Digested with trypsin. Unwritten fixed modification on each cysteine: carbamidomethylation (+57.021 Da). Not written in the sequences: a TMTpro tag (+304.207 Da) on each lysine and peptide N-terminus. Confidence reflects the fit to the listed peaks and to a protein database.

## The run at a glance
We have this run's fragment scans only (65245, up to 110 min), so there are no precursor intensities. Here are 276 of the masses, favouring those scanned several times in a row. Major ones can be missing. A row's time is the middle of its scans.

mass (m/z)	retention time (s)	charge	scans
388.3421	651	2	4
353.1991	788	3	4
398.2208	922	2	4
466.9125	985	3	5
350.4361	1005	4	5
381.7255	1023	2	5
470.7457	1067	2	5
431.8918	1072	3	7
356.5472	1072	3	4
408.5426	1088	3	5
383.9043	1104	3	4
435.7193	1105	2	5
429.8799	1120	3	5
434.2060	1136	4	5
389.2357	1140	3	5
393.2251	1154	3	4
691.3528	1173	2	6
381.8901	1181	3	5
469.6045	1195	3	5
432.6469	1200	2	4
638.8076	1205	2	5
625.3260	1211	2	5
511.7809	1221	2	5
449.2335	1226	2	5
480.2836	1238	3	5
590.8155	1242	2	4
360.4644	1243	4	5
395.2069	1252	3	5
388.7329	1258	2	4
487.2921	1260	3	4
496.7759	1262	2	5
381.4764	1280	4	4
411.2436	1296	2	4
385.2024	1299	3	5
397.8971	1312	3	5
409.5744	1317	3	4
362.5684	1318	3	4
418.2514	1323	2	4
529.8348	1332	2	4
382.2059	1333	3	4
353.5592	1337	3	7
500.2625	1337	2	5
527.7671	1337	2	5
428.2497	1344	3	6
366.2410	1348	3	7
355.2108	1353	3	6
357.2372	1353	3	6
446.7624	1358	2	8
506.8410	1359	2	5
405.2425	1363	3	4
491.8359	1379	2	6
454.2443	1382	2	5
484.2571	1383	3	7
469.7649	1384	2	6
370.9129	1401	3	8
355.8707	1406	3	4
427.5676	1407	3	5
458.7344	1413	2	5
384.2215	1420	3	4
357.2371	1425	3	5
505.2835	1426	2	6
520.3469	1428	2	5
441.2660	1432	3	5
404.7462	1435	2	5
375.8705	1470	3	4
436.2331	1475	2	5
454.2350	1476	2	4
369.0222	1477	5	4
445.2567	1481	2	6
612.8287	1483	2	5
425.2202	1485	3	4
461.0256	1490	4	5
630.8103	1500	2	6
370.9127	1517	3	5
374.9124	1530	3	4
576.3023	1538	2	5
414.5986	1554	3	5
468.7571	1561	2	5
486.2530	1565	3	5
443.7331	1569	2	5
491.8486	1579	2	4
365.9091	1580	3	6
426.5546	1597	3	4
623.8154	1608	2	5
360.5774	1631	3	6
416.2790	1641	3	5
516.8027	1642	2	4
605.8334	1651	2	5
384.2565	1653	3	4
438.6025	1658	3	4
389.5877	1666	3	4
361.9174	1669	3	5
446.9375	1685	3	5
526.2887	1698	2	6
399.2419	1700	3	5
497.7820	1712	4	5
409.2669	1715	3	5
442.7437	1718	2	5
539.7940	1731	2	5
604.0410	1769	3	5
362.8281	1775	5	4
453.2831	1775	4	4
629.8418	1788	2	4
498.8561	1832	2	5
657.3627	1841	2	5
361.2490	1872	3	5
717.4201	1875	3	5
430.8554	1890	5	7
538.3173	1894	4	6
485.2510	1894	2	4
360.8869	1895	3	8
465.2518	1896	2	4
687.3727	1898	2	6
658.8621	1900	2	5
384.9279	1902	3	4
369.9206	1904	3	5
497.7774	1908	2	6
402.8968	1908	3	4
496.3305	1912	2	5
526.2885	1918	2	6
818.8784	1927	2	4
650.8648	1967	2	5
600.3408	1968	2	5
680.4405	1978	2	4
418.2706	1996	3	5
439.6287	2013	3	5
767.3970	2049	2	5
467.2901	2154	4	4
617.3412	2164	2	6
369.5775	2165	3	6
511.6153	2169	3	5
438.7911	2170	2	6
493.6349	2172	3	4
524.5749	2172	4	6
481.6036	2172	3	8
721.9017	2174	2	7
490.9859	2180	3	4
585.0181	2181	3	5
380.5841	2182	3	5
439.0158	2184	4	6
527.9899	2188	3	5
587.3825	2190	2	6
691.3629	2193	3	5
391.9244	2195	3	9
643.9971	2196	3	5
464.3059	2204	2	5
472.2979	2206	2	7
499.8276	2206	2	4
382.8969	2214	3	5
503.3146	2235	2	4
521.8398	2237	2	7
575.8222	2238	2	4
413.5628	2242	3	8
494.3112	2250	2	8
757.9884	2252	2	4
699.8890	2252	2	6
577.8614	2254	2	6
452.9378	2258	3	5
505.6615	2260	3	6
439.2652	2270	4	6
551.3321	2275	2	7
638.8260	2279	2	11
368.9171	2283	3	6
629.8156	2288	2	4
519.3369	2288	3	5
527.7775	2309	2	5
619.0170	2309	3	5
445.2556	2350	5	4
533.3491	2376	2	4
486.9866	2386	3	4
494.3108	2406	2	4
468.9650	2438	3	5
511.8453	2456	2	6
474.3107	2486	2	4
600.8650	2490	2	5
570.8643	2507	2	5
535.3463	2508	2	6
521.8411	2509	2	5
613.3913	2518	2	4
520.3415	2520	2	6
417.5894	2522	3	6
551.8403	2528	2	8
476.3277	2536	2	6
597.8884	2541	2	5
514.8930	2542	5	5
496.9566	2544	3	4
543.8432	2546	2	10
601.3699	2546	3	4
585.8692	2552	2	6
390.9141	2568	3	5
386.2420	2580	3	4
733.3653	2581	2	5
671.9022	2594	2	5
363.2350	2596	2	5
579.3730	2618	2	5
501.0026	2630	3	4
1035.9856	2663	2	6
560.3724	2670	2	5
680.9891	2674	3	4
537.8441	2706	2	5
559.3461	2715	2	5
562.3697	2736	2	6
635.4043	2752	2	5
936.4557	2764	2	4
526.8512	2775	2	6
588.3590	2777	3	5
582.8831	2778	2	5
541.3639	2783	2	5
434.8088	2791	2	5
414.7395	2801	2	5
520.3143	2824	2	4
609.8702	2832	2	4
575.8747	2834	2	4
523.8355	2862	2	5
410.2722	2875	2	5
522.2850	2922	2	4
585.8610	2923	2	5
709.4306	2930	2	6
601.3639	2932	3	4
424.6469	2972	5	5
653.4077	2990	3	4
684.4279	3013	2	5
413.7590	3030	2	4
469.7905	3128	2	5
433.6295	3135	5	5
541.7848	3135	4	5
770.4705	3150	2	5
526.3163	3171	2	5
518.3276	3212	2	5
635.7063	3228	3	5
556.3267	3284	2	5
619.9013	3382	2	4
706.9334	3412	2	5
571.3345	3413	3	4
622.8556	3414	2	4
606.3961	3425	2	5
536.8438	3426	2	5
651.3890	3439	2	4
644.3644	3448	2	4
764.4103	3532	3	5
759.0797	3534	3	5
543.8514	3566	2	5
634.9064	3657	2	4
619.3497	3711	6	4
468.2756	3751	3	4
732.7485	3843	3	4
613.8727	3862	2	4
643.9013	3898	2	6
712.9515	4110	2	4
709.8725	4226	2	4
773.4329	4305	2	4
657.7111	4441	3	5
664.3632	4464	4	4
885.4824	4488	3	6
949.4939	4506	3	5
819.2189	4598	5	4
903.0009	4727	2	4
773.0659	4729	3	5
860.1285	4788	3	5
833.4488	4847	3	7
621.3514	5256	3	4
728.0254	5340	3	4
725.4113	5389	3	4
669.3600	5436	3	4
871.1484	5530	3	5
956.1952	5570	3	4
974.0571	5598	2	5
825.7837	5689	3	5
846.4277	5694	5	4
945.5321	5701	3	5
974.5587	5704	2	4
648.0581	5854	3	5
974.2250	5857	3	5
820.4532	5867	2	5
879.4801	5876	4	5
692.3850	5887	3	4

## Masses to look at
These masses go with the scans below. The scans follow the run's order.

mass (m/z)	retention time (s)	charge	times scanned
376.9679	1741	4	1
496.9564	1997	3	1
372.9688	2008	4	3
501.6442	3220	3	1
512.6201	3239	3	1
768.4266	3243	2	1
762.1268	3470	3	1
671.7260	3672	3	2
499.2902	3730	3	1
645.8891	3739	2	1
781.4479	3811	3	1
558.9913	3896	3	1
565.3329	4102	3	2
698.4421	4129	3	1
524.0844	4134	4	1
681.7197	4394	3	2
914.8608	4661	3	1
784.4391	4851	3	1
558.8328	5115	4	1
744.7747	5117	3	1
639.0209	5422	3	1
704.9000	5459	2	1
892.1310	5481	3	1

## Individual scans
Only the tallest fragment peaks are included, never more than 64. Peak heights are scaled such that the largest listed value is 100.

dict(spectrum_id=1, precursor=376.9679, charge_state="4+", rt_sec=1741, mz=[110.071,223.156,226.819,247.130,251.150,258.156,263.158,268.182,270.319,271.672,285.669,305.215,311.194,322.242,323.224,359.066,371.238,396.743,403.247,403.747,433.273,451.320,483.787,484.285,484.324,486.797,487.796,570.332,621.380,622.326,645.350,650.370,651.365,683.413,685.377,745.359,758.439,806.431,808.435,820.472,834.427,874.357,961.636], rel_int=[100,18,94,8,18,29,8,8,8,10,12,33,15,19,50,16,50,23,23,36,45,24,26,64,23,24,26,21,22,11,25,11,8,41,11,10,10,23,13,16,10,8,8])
Interpretation: QHIHHLIM[+15.9949]R - probable
Peak labels: 110.071 Imm-H, 258.156 y2-CH4SO, 285.669 b2++, 305.215 cleaved tag, 371.238 y3-CH4SO, 433.273 b1, 484.324 y4-CH4SO, 570.332 b2, 621.380 y5-CH4SO, 683.413 b3, 685.377 y5, 758.439 y6-CH4SO, 820.472 b4

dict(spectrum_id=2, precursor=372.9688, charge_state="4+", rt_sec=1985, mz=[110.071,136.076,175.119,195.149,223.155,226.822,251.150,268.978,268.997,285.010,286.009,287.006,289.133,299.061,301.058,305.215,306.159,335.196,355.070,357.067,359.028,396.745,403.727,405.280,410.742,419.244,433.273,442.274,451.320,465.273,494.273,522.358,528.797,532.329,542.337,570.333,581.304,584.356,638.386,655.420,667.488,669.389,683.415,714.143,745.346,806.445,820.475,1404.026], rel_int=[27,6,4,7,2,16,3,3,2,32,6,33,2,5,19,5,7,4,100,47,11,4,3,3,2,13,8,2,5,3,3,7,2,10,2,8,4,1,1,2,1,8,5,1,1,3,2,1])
Relative to scan 1, the neutral mass is about 16.00 Da lighter. Recurring here: scan 1's b1, b2, b3 and b4. Shifted by that mass: scan 1's y5 to 669.389.
Interpretation: QHIHHLIMR - confident
Peak labels: 110.071 Imm-H, 175.119 y1, 289.133 y2-NH3, 305.215 cleaved tag, 306.159 y2, 335.196 y5++, 403.727 y6++, 405.280 a1, 410.742 b4++, 419.244 y3, 433.273 b1, 528.797 y8++, 532.329 y4, 542.337 a2, 570.333 b2, 655.420 a3, 669.389 y5, 683.415 b3, 806.445 y6, 820.475 b4

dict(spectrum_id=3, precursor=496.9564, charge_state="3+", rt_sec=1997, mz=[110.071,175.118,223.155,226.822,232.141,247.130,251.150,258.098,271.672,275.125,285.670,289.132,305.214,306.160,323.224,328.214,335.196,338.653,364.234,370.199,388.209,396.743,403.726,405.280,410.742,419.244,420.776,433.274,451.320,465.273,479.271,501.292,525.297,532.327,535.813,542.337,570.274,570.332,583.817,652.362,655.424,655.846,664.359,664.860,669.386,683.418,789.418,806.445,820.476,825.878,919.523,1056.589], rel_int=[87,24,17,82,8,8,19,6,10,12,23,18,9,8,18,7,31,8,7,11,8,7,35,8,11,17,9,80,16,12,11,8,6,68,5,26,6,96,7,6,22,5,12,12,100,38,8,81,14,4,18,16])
The same neutral mass as scan 2, at another charge and at about the same time. Shared peaks include scan 2's y1, y2, y3, y4, y5, y5++, y6 and y6++.
Interpretation: QHIHHLIMR - confident
Peak labels: 110.071 Imm-H, 175.118 y1, 223.155 HI-CO internal, 247.130 HH-CO internal, 251.150 HI internal, 275.125 HH internal, 285.670 b2++, 289.132 y2-NH3, 305.214 cleaved tag, 306.160 y2, 335.196 y5++, 364.234 HLI internal, 388.209 HIH internal, 403.726 y6++, 405.280 a1, 410.742 b4++, 419.244 y3, 433.274 b1, 479.271 b5++, 501.292 IHHL internal, 532.327 y4, 535.813 b6++, 542.337 a2, 570.332 b2, 652.362 y5-NH3, 655.424 a3, 669.386 y5, 683.418 b3, 789.418 y6-NH3, 806.445 y6, 820.476 b4, 919.523 y7, 1056.589 y8

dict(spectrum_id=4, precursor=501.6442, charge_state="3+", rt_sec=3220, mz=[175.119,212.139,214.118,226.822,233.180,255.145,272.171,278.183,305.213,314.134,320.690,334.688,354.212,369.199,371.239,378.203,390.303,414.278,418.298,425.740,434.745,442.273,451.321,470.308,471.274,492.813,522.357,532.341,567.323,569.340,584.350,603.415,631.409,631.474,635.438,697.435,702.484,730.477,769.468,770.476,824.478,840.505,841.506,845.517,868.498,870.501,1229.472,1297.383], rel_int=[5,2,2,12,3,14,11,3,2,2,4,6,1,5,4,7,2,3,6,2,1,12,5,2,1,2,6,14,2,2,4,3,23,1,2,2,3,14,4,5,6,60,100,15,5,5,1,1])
Interpretation: HPESLLAK - probable
Peak labels: 305.213 cleaved tag, 334.688 b3++, 369.199 b4-H2O++, 378.203 b4++, 414.278 a1, 425.740 b5-H2O++, 434.745 b5++, 442.273 b1, 451.321 y1, 522.357 y2, 635.438 y3

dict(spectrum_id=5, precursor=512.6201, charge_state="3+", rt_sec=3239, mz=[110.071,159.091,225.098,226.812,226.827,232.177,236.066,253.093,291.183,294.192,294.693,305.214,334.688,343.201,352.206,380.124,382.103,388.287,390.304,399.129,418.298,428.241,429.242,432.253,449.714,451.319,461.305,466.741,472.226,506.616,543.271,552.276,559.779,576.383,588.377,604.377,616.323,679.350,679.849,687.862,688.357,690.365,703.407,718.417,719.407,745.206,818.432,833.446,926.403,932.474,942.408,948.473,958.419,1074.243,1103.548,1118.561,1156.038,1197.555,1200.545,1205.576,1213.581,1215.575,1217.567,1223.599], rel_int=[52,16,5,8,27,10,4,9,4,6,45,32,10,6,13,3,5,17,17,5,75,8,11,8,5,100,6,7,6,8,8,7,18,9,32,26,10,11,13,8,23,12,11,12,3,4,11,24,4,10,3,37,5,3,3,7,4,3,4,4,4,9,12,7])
Interpretation: LWNDDHK - confident
Peak labels: 110.071 Imm-H, 159.091 Imm-W, 225.098 DH-CO internal, 253.093 DH internal, 294.693 y2++, 305.214 cleaved tag, 343.201 y3-H2O++, 352.206 y3++, 390.304 a1, 418.298 b1, 451.319 y1, 466.741 y5++, 506.616 precursor-H2O+++, 543.271 b6++, 559.779 y6++, 576.383 a2, 588.377 y2, 604.377 b2, 703.407 y3, 718.417 b3, 818.432 y4, 833.446 b4, 932.474 y5, 948.473 b5, 1118.561 y6

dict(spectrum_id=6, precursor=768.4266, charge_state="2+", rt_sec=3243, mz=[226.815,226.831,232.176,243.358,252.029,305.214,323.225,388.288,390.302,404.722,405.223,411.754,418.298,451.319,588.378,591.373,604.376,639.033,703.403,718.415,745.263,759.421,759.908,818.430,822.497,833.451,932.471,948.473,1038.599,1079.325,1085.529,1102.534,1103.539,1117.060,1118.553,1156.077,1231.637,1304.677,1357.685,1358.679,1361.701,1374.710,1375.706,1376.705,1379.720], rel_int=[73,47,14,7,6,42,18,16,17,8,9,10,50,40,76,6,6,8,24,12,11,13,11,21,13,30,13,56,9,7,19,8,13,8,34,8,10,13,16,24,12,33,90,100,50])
Same neutral mass as scan 5, in a different charge state and at about the same time. Shared peaks include scan 5's b4, b5, y1, y2, y3, y4, y5 and y6.
Interpretation: LWNDDHK - confident
Peak labels: 305.214 cleaved tag, 390.302 a1, 418.298 b1, 451.319 y1, 588.378 y2, 604.376 b2, 703.403 y3, 718.415 b3, 759.421 precursor-H2O++, 759.908 precursor-NH3++, 818.430 y4, 833.451 b4, 932.471 y5, 948.473 b5, 1085.529 b6, 1118.553 y6

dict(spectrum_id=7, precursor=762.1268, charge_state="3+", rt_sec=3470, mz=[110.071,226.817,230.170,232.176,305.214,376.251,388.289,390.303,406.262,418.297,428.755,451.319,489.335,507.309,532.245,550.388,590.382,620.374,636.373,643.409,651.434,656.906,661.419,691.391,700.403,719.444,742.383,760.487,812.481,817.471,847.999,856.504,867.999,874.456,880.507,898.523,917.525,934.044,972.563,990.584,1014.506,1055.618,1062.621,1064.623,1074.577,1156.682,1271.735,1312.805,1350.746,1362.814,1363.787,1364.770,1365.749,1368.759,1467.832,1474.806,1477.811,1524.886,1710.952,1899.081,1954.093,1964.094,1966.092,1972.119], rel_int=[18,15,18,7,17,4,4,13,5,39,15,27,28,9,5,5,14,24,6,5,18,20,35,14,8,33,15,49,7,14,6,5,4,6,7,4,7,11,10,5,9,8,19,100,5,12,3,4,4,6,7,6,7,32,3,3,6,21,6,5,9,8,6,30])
Interpretation: IATAVPDKNDTVK - confident
Peak labels: 305.214 cleaved tag, 390.303 a1, 418.297 b1, 451.319 y1, 489.335 b2, 550.388 y2, 590.382 b3, 643.409 b4-H2O, 651.434 y3, 656.906 y6++, 661.419 b4, 760.487 b5, 812.481 y9++, 817.471 b10++, 847.999 y10++, 867.999 b11++, 874.456 PDKND internal, 880.507 y5, 898.523 y11++, 917.525 b12++, 934.044 y12++, 972.563 b7, 1312.805 y6, 1524.886 y8
Likely also present: ALMVHVGGDNM[+15.9949]SDQPKPLGGGGER (4+), giving 532.245 y6, 620.374 b3, 719.444 b4, 742.383 y8, 856.504 b5, 1271.735 y10

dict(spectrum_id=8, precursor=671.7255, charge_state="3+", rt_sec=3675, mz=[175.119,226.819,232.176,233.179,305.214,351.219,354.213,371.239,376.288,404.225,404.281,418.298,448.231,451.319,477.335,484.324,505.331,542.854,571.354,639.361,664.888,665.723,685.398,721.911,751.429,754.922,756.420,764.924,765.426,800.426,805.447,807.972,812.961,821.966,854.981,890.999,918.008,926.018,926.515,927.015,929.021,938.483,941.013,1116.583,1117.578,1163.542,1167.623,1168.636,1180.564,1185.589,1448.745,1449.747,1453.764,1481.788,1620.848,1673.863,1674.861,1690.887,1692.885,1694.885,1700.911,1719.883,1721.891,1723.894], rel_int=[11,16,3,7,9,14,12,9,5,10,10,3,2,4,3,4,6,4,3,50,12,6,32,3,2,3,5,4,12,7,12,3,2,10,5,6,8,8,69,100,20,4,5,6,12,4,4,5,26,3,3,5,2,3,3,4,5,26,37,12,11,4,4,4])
Interpretation: VTFKEDNSLPVR - confident
Peak labels: 175.119 y1, 305.214 cleaved tag, 354.213 y3-NH3, 371.239 y3, 376.288 a1, 404.281 b1, 477.335 a2, 484.324 y4, 505.331 b2, 542.854 b4++, 571.354 y5, 664.888 b6++, 665.723 precursor-H2O+++, 685.398 y6, 721.911 b7++, 754.922 y10++, 756.420 b8-H2O++, 765.426 b8++, 800.426 y7, 805.447 y11++, 812.961 b9-H2O++, 821.966 b9++

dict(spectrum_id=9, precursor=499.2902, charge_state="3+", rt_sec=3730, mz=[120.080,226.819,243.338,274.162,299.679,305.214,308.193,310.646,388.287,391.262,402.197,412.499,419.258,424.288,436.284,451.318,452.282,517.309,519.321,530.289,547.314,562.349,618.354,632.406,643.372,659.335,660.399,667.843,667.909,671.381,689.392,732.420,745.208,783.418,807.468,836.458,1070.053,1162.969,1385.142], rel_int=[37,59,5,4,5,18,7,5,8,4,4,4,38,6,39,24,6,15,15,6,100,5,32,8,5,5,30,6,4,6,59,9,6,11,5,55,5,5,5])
Interpretation: NQLFATTQIR - confident
Peak labels: 120.080 Imm-F, 305.214 cleaved tag, 391.262 a1, 402.197 ATTQ internal, 419.258 b1, 517.309 y4, 519.321 a2, 530.289 b2-NH3, 547.314 b2, 618.354 y5, 632.406 a3, 643.372 b3-NH3, 660.399 b3, 671.381 y6-H2O, 689.392 y6, 807.468 b4, 836.458 y7

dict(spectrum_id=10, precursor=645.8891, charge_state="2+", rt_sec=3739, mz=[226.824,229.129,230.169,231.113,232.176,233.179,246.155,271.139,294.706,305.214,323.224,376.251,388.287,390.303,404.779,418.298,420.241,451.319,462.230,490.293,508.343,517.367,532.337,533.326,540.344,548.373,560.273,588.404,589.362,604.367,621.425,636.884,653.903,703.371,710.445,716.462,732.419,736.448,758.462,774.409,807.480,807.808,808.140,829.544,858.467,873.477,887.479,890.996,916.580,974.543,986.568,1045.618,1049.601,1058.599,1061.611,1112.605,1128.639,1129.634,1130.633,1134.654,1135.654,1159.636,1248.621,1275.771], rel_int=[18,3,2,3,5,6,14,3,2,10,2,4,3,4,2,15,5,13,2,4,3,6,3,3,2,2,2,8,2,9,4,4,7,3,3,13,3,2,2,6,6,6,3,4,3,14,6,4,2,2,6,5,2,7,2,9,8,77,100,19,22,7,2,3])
Interpretation: LVAQLSEAR - confident
Peak labels: 229.129 y2-NH3, 246.155 y2, 305.214 cleaved tag, 390.303 a1, 418.298 b1, 462.230 y4, 517.367 b2, 588.404 b3, 636.884 precursor-H2O++, 703.371 y6, 716.462 b4, 774.409 y7, 829.544 b5, 873.477 y8, 916.580 b6, 1045.618 b7

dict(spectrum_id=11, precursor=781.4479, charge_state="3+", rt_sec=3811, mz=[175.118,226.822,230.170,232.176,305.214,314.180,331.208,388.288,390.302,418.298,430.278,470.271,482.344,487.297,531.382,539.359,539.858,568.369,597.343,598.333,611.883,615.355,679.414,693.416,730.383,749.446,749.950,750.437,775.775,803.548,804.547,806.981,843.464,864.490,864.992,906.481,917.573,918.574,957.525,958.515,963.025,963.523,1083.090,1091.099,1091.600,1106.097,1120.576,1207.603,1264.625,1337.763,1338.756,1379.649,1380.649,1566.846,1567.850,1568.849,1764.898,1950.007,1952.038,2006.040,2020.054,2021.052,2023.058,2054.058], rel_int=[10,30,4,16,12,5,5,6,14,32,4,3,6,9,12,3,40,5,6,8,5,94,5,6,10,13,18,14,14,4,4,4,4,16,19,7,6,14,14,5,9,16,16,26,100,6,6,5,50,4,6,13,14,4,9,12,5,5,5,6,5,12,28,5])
Interpretation: IIKDGSYNIDQGVGVR - confident
Peak labels: 175.118 y1, 305.214 cleaved tag, 314.180 y3-NH3, 331.208 y3, 390.302 a1, 418.298 b1, 430.278 y4, 470.271 y5-NH3, 482.344 b3++, 487.297 y5, 531.382 b2, 539.858 b4++, 568.369 b5++, 598.333 y6-NH3, 611.883 b6++, 615.355 y6, 693.416 b7++, 730.383 y7, 750.437 b8++, 775.775 precursor-NH3+++, 806.981 b9++, 843.464 y8, 864.490 b10++, 864.992 b10++ 13C, 906.481 y14++, 963.025 y15++, 963.523 y15++ 13C, 1120.576 y10, 1207.603 y11, 1264.625 y12, 1379.649 y13, 1380.649 y13 13C

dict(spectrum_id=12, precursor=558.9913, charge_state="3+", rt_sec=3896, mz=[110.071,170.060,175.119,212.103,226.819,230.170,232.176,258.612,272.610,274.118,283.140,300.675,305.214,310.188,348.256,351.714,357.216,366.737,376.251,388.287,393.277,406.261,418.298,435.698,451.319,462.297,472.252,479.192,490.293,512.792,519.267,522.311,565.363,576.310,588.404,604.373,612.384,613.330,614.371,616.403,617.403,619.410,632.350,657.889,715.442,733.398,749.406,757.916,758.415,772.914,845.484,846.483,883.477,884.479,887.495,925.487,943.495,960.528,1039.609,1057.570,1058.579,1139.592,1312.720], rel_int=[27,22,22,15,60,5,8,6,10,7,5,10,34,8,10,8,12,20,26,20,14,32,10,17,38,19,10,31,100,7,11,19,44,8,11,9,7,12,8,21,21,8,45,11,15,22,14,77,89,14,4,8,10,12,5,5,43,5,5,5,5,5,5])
Interpretation: TLGRPVDIASWR - confident
Peak labels: 175.119 y1, 305.214 cleaved tag, 366.737 b4++, 406.261 b1, 472.252 y8++, 519.267 y4, 522.311 b7++, 614.371 b9++, 632.350 y5, 657.889 b10++, 715.442 b4-NH3, 925.487 y8-H2O, 943.495 y8, 1139.592 y10-NH3

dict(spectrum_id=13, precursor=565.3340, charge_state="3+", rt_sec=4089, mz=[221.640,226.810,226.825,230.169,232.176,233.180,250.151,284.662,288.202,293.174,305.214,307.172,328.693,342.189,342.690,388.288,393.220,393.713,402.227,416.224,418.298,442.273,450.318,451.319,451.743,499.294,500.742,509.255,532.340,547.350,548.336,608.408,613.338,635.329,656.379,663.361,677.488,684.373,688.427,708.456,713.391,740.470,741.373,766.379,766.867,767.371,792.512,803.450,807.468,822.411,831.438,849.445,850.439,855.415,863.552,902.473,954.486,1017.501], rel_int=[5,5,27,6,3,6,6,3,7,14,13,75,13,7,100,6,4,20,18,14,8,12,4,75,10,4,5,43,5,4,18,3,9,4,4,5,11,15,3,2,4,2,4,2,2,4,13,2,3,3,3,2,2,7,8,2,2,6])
Interpretation: HGNAFADLIK - confident
Peak labels: 221.640 b1++, 250.151 b2++, 305.214 cleaved tag, 307.172 b3++, 342.690 b4++, 416.224 b5++, 442.273 b1, 451.319 y1, 451.743 b6++, 499.294 b2, 500.742 b7-NH3++, 509.255 b7++, 613.338 b3, 656.379 a4, 677.488 y3, 684.373 b4, 792.512 y4, 803.450 a5, 831.438 b5, 863.552 y5, 902.473 b6, 1017.501 b7

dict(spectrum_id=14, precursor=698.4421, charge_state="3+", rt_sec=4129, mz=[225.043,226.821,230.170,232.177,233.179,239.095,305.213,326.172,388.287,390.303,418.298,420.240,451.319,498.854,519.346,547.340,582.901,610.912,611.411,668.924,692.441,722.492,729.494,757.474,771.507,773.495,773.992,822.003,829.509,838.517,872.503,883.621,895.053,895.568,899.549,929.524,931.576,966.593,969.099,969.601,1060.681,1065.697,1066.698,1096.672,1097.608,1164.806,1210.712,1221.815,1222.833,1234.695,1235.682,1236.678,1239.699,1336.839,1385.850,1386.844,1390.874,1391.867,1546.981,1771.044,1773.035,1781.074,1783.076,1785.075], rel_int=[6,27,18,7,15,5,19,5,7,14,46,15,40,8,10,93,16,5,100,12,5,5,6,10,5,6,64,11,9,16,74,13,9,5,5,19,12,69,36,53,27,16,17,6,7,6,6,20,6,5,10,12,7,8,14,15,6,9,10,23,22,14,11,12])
Interpretation: LEPLDGPALKK - likely; or LEPLDGPAIKK - unlikely
Leucine and isoleucine cannot be told apart here.
Peak labels for the first candidate: 305.213 cleaved tag, 326.172 PLD internal, 390.303 a1, 418.298 b1, 451.319 y1, 498.854 y3++, 519.346 a2, 547.340 b2, 582.901 y5++, 611.411 y6++, 668.924 y7++, 692.441 precursor-H2O+++, 757.474 b4, 773.992 y9++, 822.003 b10++, 829.509 y10-H2O++, 838.517 y10++, 872.503 b5, 883.621 y2, 929.524 b6, 1097.608 b8, 1221.815 y6, 1336.839 y7, 1546.981 y9

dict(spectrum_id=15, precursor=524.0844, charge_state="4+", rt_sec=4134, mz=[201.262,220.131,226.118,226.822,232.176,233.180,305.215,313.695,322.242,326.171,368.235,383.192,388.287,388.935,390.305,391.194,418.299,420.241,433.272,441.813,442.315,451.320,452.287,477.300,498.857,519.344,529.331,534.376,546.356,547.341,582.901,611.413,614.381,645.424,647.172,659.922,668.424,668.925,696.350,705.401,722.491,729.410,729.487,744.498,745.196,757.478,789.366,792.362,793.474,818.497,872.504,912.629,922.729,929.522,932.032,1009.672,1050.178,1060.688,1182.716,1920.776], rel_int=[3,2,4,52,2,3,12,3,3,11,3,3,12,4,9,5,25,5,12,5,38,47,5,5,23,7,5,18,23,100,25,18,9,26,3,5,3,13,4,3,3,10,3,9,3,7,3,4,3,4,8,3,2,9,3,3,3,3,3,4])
Interpretation: LEPLDGPALKK - likely; or LEPLDGPAIKK - unlikely
Leucine and isoleucine cannot be told apart here.
Peak labels for the first candidate: 226.118 GPA internal, 305.215 cleaved tag, 326.171 PLD internal, 383.192 PLDG internal, 388.935 y5+++, 390.305 a1, 418.299 b1, 442.315 y2++, 451.320 y1, 498.857 y3++, 519.344 a2, 529.331 b2-H2O, 534.376 y4++, 547.341 b2, 582.901 y5++, 611.413 y6++, 659.922 y7-H2O++, 668.925 y7++, 729.487 a4, 757.478 b4, 872.504 b5, 929.522 b6

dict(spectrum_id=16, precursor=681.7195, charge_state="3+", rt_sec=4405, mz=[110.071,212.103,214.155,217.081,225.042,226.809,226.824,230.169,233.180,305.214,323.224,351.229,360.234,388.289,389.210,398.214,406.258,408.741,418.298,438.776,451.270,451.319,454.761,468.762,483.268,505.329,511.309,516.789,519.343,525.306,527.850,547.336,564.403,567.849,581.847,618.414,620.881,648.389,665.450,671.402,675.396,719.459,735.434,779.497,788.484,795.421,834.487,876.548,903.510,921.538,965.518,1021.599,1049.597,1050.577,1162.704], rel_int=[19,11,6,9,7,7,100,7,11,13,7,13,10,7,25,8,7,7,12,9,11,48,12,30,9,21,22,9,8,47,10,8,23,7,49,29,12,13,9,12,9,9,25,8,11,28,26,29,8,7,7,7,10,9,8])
Interpretation: IETM[+15.9949]LGMAPNTLK - confident
Peak labels: 305.214 cleaved tag, 418.298 b1, 438.776 y5++, 451.319 y1, 519.343 a2, 547.336 b2, 564.403 y2, 648.389 b3, 665.450 y3, 779.497 y4, 795.421 b4, 876.548 y5, 965.518 b6

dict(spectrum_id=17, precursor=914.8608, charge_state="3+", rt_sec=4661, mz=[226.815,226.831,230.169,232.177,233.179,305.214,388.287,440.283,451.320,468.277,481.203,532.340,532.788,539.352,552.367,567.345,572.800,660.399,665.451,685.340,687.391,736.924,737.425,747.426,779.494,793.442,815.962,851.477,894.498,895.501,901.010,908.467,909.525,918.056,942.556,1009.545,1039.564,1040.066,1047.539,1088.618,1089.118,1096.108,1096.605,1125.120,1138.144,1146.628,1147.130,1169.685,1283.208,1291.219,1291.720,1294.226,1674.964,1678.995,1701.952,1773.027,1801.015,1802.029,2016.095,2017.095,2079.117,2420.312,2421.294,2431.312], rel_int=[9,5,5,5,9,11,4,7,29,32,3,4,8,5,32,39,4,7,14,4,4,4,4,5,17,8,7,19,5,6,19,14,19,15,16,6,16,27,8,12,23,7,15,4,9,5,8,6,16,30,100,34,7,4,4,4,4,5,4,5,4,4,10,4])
Interpretation: YVPEDRPIVVTGAVYNLTK - confident
Peak labels: 305.214 cleaved tag, 440.283 a1, 451.320 y1, 468.277 b1, 532.788 b6++, 539.352 a2, 552.367 y2, 567.345 b2, 572.800 b7-NH3++, 665.451 y3, 687.391 b9++, 736.924 b10++, 737.425 b10++ 13C, 779.494 y4, 793.442 b4, 815.962 b12++, 851.477 b13++, 901.010 b14++, 908.467 b5, 918.056 y14++, 942.556 y5, 1039.564 b16++, 1040.066 b16++ 13C, 1047.539 b6-NH3, 1088.618 y17++, 1089.118 y17++ 13C, 1096.108 b17++, 1096.605 b17++ 13C, 1138.144 y18++, 1146.628 b18++, 1147.130 b18++ 13C, 1169.685 y8, 1678.995 y13, 1701.952 b13, 1773.027 a14, 1801.015 b14, 1802.029 b14 13C

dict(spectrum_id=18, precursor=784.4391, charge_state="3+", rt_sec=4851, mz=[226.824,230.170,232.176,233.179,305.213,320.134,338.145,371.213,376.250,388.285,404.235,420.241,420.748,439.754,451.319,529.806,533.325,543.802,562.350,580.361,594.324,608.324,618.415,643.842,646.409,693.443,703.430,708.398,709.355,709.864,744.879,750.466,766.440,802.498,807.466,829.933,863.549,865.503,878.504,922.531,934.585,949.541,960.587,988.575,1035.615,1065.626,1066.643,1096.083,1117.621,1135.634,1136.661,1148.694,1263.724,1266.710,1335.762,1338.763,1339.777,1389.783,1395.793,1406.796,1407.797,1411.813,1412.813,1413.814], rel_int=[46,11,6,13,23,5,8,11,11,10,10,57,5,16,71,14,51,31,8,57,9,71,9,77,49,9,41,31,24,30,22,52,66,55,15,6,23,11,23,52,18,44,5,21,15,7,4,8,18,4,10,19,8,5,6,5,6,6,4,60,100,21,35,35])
Interpretation: AFGQVAAHEAMALGIEK - confident
Peak labels: 305.213 cleaved tag, 320.134 AHE-H2O internal, 338.145 AHE internal, 376.250 b1, 451.319 y1, 543.802 b8++, 562.350 y2-H2O, 580.361 y2, 608.324 b9++, 643.842 b10++, 693.443 y3, 708.398 b4, 709.355 b11++, 744.879 b12++, 750.466 y4, 807.466 b5, 829.933 b14++, 863.549 y5, 878.504 b6, 934.585 y6, 949.541 b7, 1065.626 y7, 1136.661 y8
Likely also present: DLIGVWEK (2+), giving 533.325 b2, 646.409 b3, 703.430 b4, 766.440 y3, 802.498 b5, 865.503 y4, 922.531 y5, 988.575 b6, 1035.615 y6, 1117.621 b7, 1148.694 y7

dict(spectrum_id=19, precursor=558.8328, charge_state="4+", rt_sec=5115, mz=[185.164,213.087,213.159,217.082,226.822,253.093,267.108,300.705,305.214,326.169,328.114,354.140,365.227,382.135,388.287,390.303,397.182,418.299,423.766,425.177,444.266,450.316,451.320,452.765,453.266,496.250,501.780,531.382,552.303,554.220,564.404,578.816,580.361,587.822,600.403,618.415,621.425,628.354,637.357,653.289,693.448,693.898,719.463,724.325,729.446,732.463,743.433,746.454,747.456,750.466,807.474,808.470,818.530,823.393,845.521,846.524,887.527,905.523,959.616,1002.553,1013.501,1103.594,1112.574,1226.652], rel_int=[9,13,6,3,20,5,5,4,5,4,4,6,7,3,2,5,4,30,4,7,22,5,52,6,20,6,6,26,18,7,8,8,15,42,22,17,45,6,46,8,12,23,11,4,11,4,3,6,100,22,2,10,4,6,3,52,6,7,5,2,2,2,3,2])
Interpretation: LLSEVIVATDHEGIK - confident
Peak labels: 185.164 VI-CO internal, 213.159 VI internal, 217.082 SE internal, 253.093 DH internal, 267.108 HE internal, 305.214 cleaved tag, 354.140 TDH internal, 382.135 DHE internal, 390.303 a1, 418.299 b1, 425.177 ATDH internal, 444.266 y5++, 451.320 y1, 501.780 y6++, 531.382 b2, 552.303 y7++, 564.404 y2, 578.816 y8-H2O++, 587.822 y8++, 600.403 b3-H2O, 618.415 b3, 621.425 y3, 628.354 y9-H2O++, 637.357 y9++, 693.898 y10++, 719.463 a4, 729.446 b4-H2O, 732.463 y4-H2O, 743.433 y11++, 747.456 b4, 750.466 y4, 818.530 a5, 846.524 b5, 887.527 y5, 959.616 b6, 1002.553 y6, 1103.594 y7

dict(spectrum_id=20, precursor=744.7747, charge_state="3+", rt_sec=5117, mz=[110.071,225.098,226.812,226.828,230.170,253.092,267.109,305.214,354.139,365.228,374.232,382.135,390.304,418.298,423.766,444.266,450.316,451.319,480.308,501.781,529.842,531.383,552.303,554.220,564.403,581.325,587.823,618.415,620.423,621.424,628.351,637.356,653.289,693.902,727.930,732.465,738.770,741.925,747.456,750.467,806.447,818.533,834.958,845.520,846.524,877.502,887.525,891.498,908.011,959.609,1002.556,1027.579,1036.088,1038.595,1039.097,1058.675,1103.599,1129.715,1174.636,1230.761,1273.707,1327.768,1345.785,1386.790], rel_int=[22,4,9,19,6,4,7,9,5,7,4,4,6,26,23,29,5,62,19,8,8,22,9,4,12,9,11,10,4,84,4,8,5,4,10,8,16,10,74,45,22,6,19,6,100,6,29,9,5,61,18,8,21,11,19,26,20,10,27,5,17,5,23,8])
Same neutral mass as scan 19, in a different charge state and at about the same time. Shared peaks include scan 19's y5++, y6, y6++, y7, y7++, y8++, y9++ and y10++.
Interpretation: LLSEVIVATDHEGIK - confident
Peak labels: 110.071 Imm-H, 225.098 DH-CO internal, 253.092 DH internal, 267.109 HE internal, 305.214 cleaved tag, 354.139 TDH internal, 382.135 DHE internal, 390.304 a1, 418.298 b1, 444.266 y5++, 451.319 y1, 501.781 y6++, 531.383 b2, 552.303 y7++, 564.403 y2, 587.823 y8++, 618.415 b3, 621.424 y3, 628.351 y9-H2O++, 637.356 y9++, 693.902 y10++, 738.770 precursor-H2O+++, 741.925 b11++, 747.456 b4, 750.467 y4, 806.447 b12++, 818.533 a5, 834.958 b13++, 846.524 b5, 887.525 y5, 891.498 b14++, 908.011 y14++, 959.609 b6, 1002.556 y6, 1058.675 b7, 1103.599 y7, 1129.715 b8, 1174.636 y8, 1230.761 b9, 1273.707 y9, 1327.768 b10-H2O, 1345.785 b10, 1386.790 y10

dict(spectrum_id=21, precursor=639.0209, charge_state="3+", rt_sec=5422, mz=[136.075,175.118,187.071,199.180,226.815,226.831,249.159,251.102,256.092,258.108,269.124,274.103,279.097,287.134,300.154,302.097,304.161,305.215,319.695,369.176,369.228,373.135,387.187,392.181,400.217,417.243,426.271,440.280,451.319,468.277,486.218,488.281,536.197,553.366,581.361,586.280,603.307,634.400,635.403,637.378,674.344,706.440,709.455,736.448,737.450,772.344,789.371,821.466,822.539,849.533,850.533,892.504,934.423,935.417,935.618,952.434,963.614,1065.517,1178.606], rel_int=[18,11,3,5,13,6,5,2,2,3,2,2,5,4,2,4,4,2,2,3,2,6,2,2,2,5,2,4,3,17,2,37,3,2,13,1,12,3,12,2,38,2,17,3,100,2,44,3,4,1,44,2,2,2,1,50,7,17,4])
Interpretation: YLGVLLYDADAIER - confident
Peak labels: 136.075 Imm-Y, 175.118 y1, 187.071 DA internal, 251.102 YD-CO internal, 258.108 ADA internal, 279.097 YD internal, 287.134 y2-NH3, 300.154 DAI internal, 302.097 DAD internal, 304.161 y2, 305.215 cleaved tag, 373.135 DADA internal, 392.181 LYD internal, 400.217 y3-NH3, 417.243 y3, 440.280 a1, 468.277 b1, 488.281 y4, 553.366 a2, 581.361 b2, 586.280 y5-NH3, 603.307 y5, 674.344 y6, 709.455 a4, 737.450 b4, 772.344 y7-NH3, 789.371 y7, 822.539 a5, 850.533 b5, 934.423 y8-H2O, 935.618 a6, 952.434 y8, 963.614 b6, 1065.517 y9, 1178.606 y10

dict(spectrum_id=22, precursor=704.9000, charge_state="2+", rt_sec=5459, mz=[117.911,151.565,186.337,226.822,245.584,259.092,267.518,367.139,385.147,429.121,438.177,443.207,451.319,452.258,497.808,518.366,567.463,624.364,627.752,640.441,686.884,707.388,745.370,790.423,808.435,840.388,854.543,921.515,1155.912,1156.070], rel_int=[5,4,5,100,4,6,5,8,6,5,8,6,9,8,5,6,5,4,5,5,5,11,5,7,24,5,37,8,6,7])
Interpretation: unknown

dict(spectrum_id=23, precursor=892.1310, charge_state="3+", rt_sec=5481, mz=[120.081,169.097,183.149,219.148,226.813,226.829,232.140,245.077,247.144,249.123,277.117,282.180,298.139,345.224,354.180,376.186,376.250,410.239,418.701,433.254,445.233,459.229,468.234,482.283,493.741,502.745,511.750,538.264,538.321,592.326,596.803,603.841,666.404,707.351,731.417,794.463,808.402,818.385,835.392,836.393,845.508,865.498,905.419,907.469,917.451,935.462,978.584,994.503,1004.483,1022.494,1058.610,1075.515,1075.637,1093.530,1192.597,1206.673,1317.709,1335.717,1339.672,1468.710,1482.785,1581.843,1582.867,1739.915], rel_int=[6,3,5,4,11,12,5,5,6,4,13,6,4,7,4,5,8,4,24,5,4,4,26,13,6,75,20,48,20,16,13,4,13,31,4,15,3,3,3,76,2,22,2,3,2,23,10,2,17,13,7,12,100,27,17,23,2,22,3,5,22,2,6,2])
Interpretation: ASEDEVSAVFEMPLAQALHLGR - confident
Peak labels: 120.081 Imm-F, 219.148 VF-CO internal, 232.140 y2, 245.077 ED internal, 247.144 VF internal, 249.123 FE-CO internal, 277.117 FE internal, 282.180 PLA internal, 345.224 y3, 376.186 VFE internal, 376.250 b1, 410.239 PLAQ internal, 433.254 y8++, 482.283 y4, 538.321 y10++, 592.326 b3, 603.841 y11++, 666.404 y6, 707.351 b4, 794.463 y7, 808.402 a5, 818.385 b5-H2O, 836.393 b5, 865.498 y8, 907.469 a6, 917.451 b6-H2O, 935.462 b6, 978.584 y9, 994.503 a7, 1004.483 b7-H2O, 1022.494 b7, 1058.610 y10-NH3, 1075.515 b8-H2O, 1075.637 y10, 1093.530 b8, 1192.597 b9, 1206.673 y11, 1317.709 y12-H2O, 1335.717 y12, 1339.672 b10, 1468.710 b11, 1482.785 y13, 1581.843 y14, 1739.915 y16

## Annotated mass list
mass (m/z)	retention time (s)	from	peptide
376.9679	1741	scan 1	QHIHHLIM[+15.9949]R
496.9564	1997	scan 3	QHIHHLIMR
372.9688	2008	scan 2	QHIHHLIMR
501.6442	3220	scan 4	HPESLLAK
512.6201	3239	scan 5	LWNDDHK
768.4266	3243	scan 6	LWNDDHK
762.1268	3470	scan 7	IATAVPDKNDTVK
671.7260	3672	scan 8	VTFKEDNSLPVR
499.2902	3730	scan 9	NQLFATTQIR
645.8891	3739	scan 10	LVAQLSEAR
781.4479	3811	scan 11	IIKDGSYNIDQGVGVR
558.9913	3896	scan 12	TLGRPVDIASWR
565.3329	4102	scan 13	HGNAFADLIK
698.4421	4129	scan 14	LEPLDGPALKK (I or L uncertain)
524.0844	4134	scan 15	LEPLDGPALKK (I or L uncertain)
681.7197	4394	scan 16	IETM[+15.9949]LGMAPNTLK
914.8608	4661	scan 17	YVPEDRPIVVTGAVYNLTK
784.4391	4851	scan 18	AFGQVAAHEAMALGIEK
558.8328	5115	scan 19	LLSEVIVATDHEGIK
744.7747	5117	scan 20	LLSEVIVATDHEGIK
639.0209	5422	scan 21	YLGVLLYDADAIER
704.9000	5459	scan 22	unknown
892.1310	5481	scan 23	ASEDEVSAVFEMPLAQALHLGR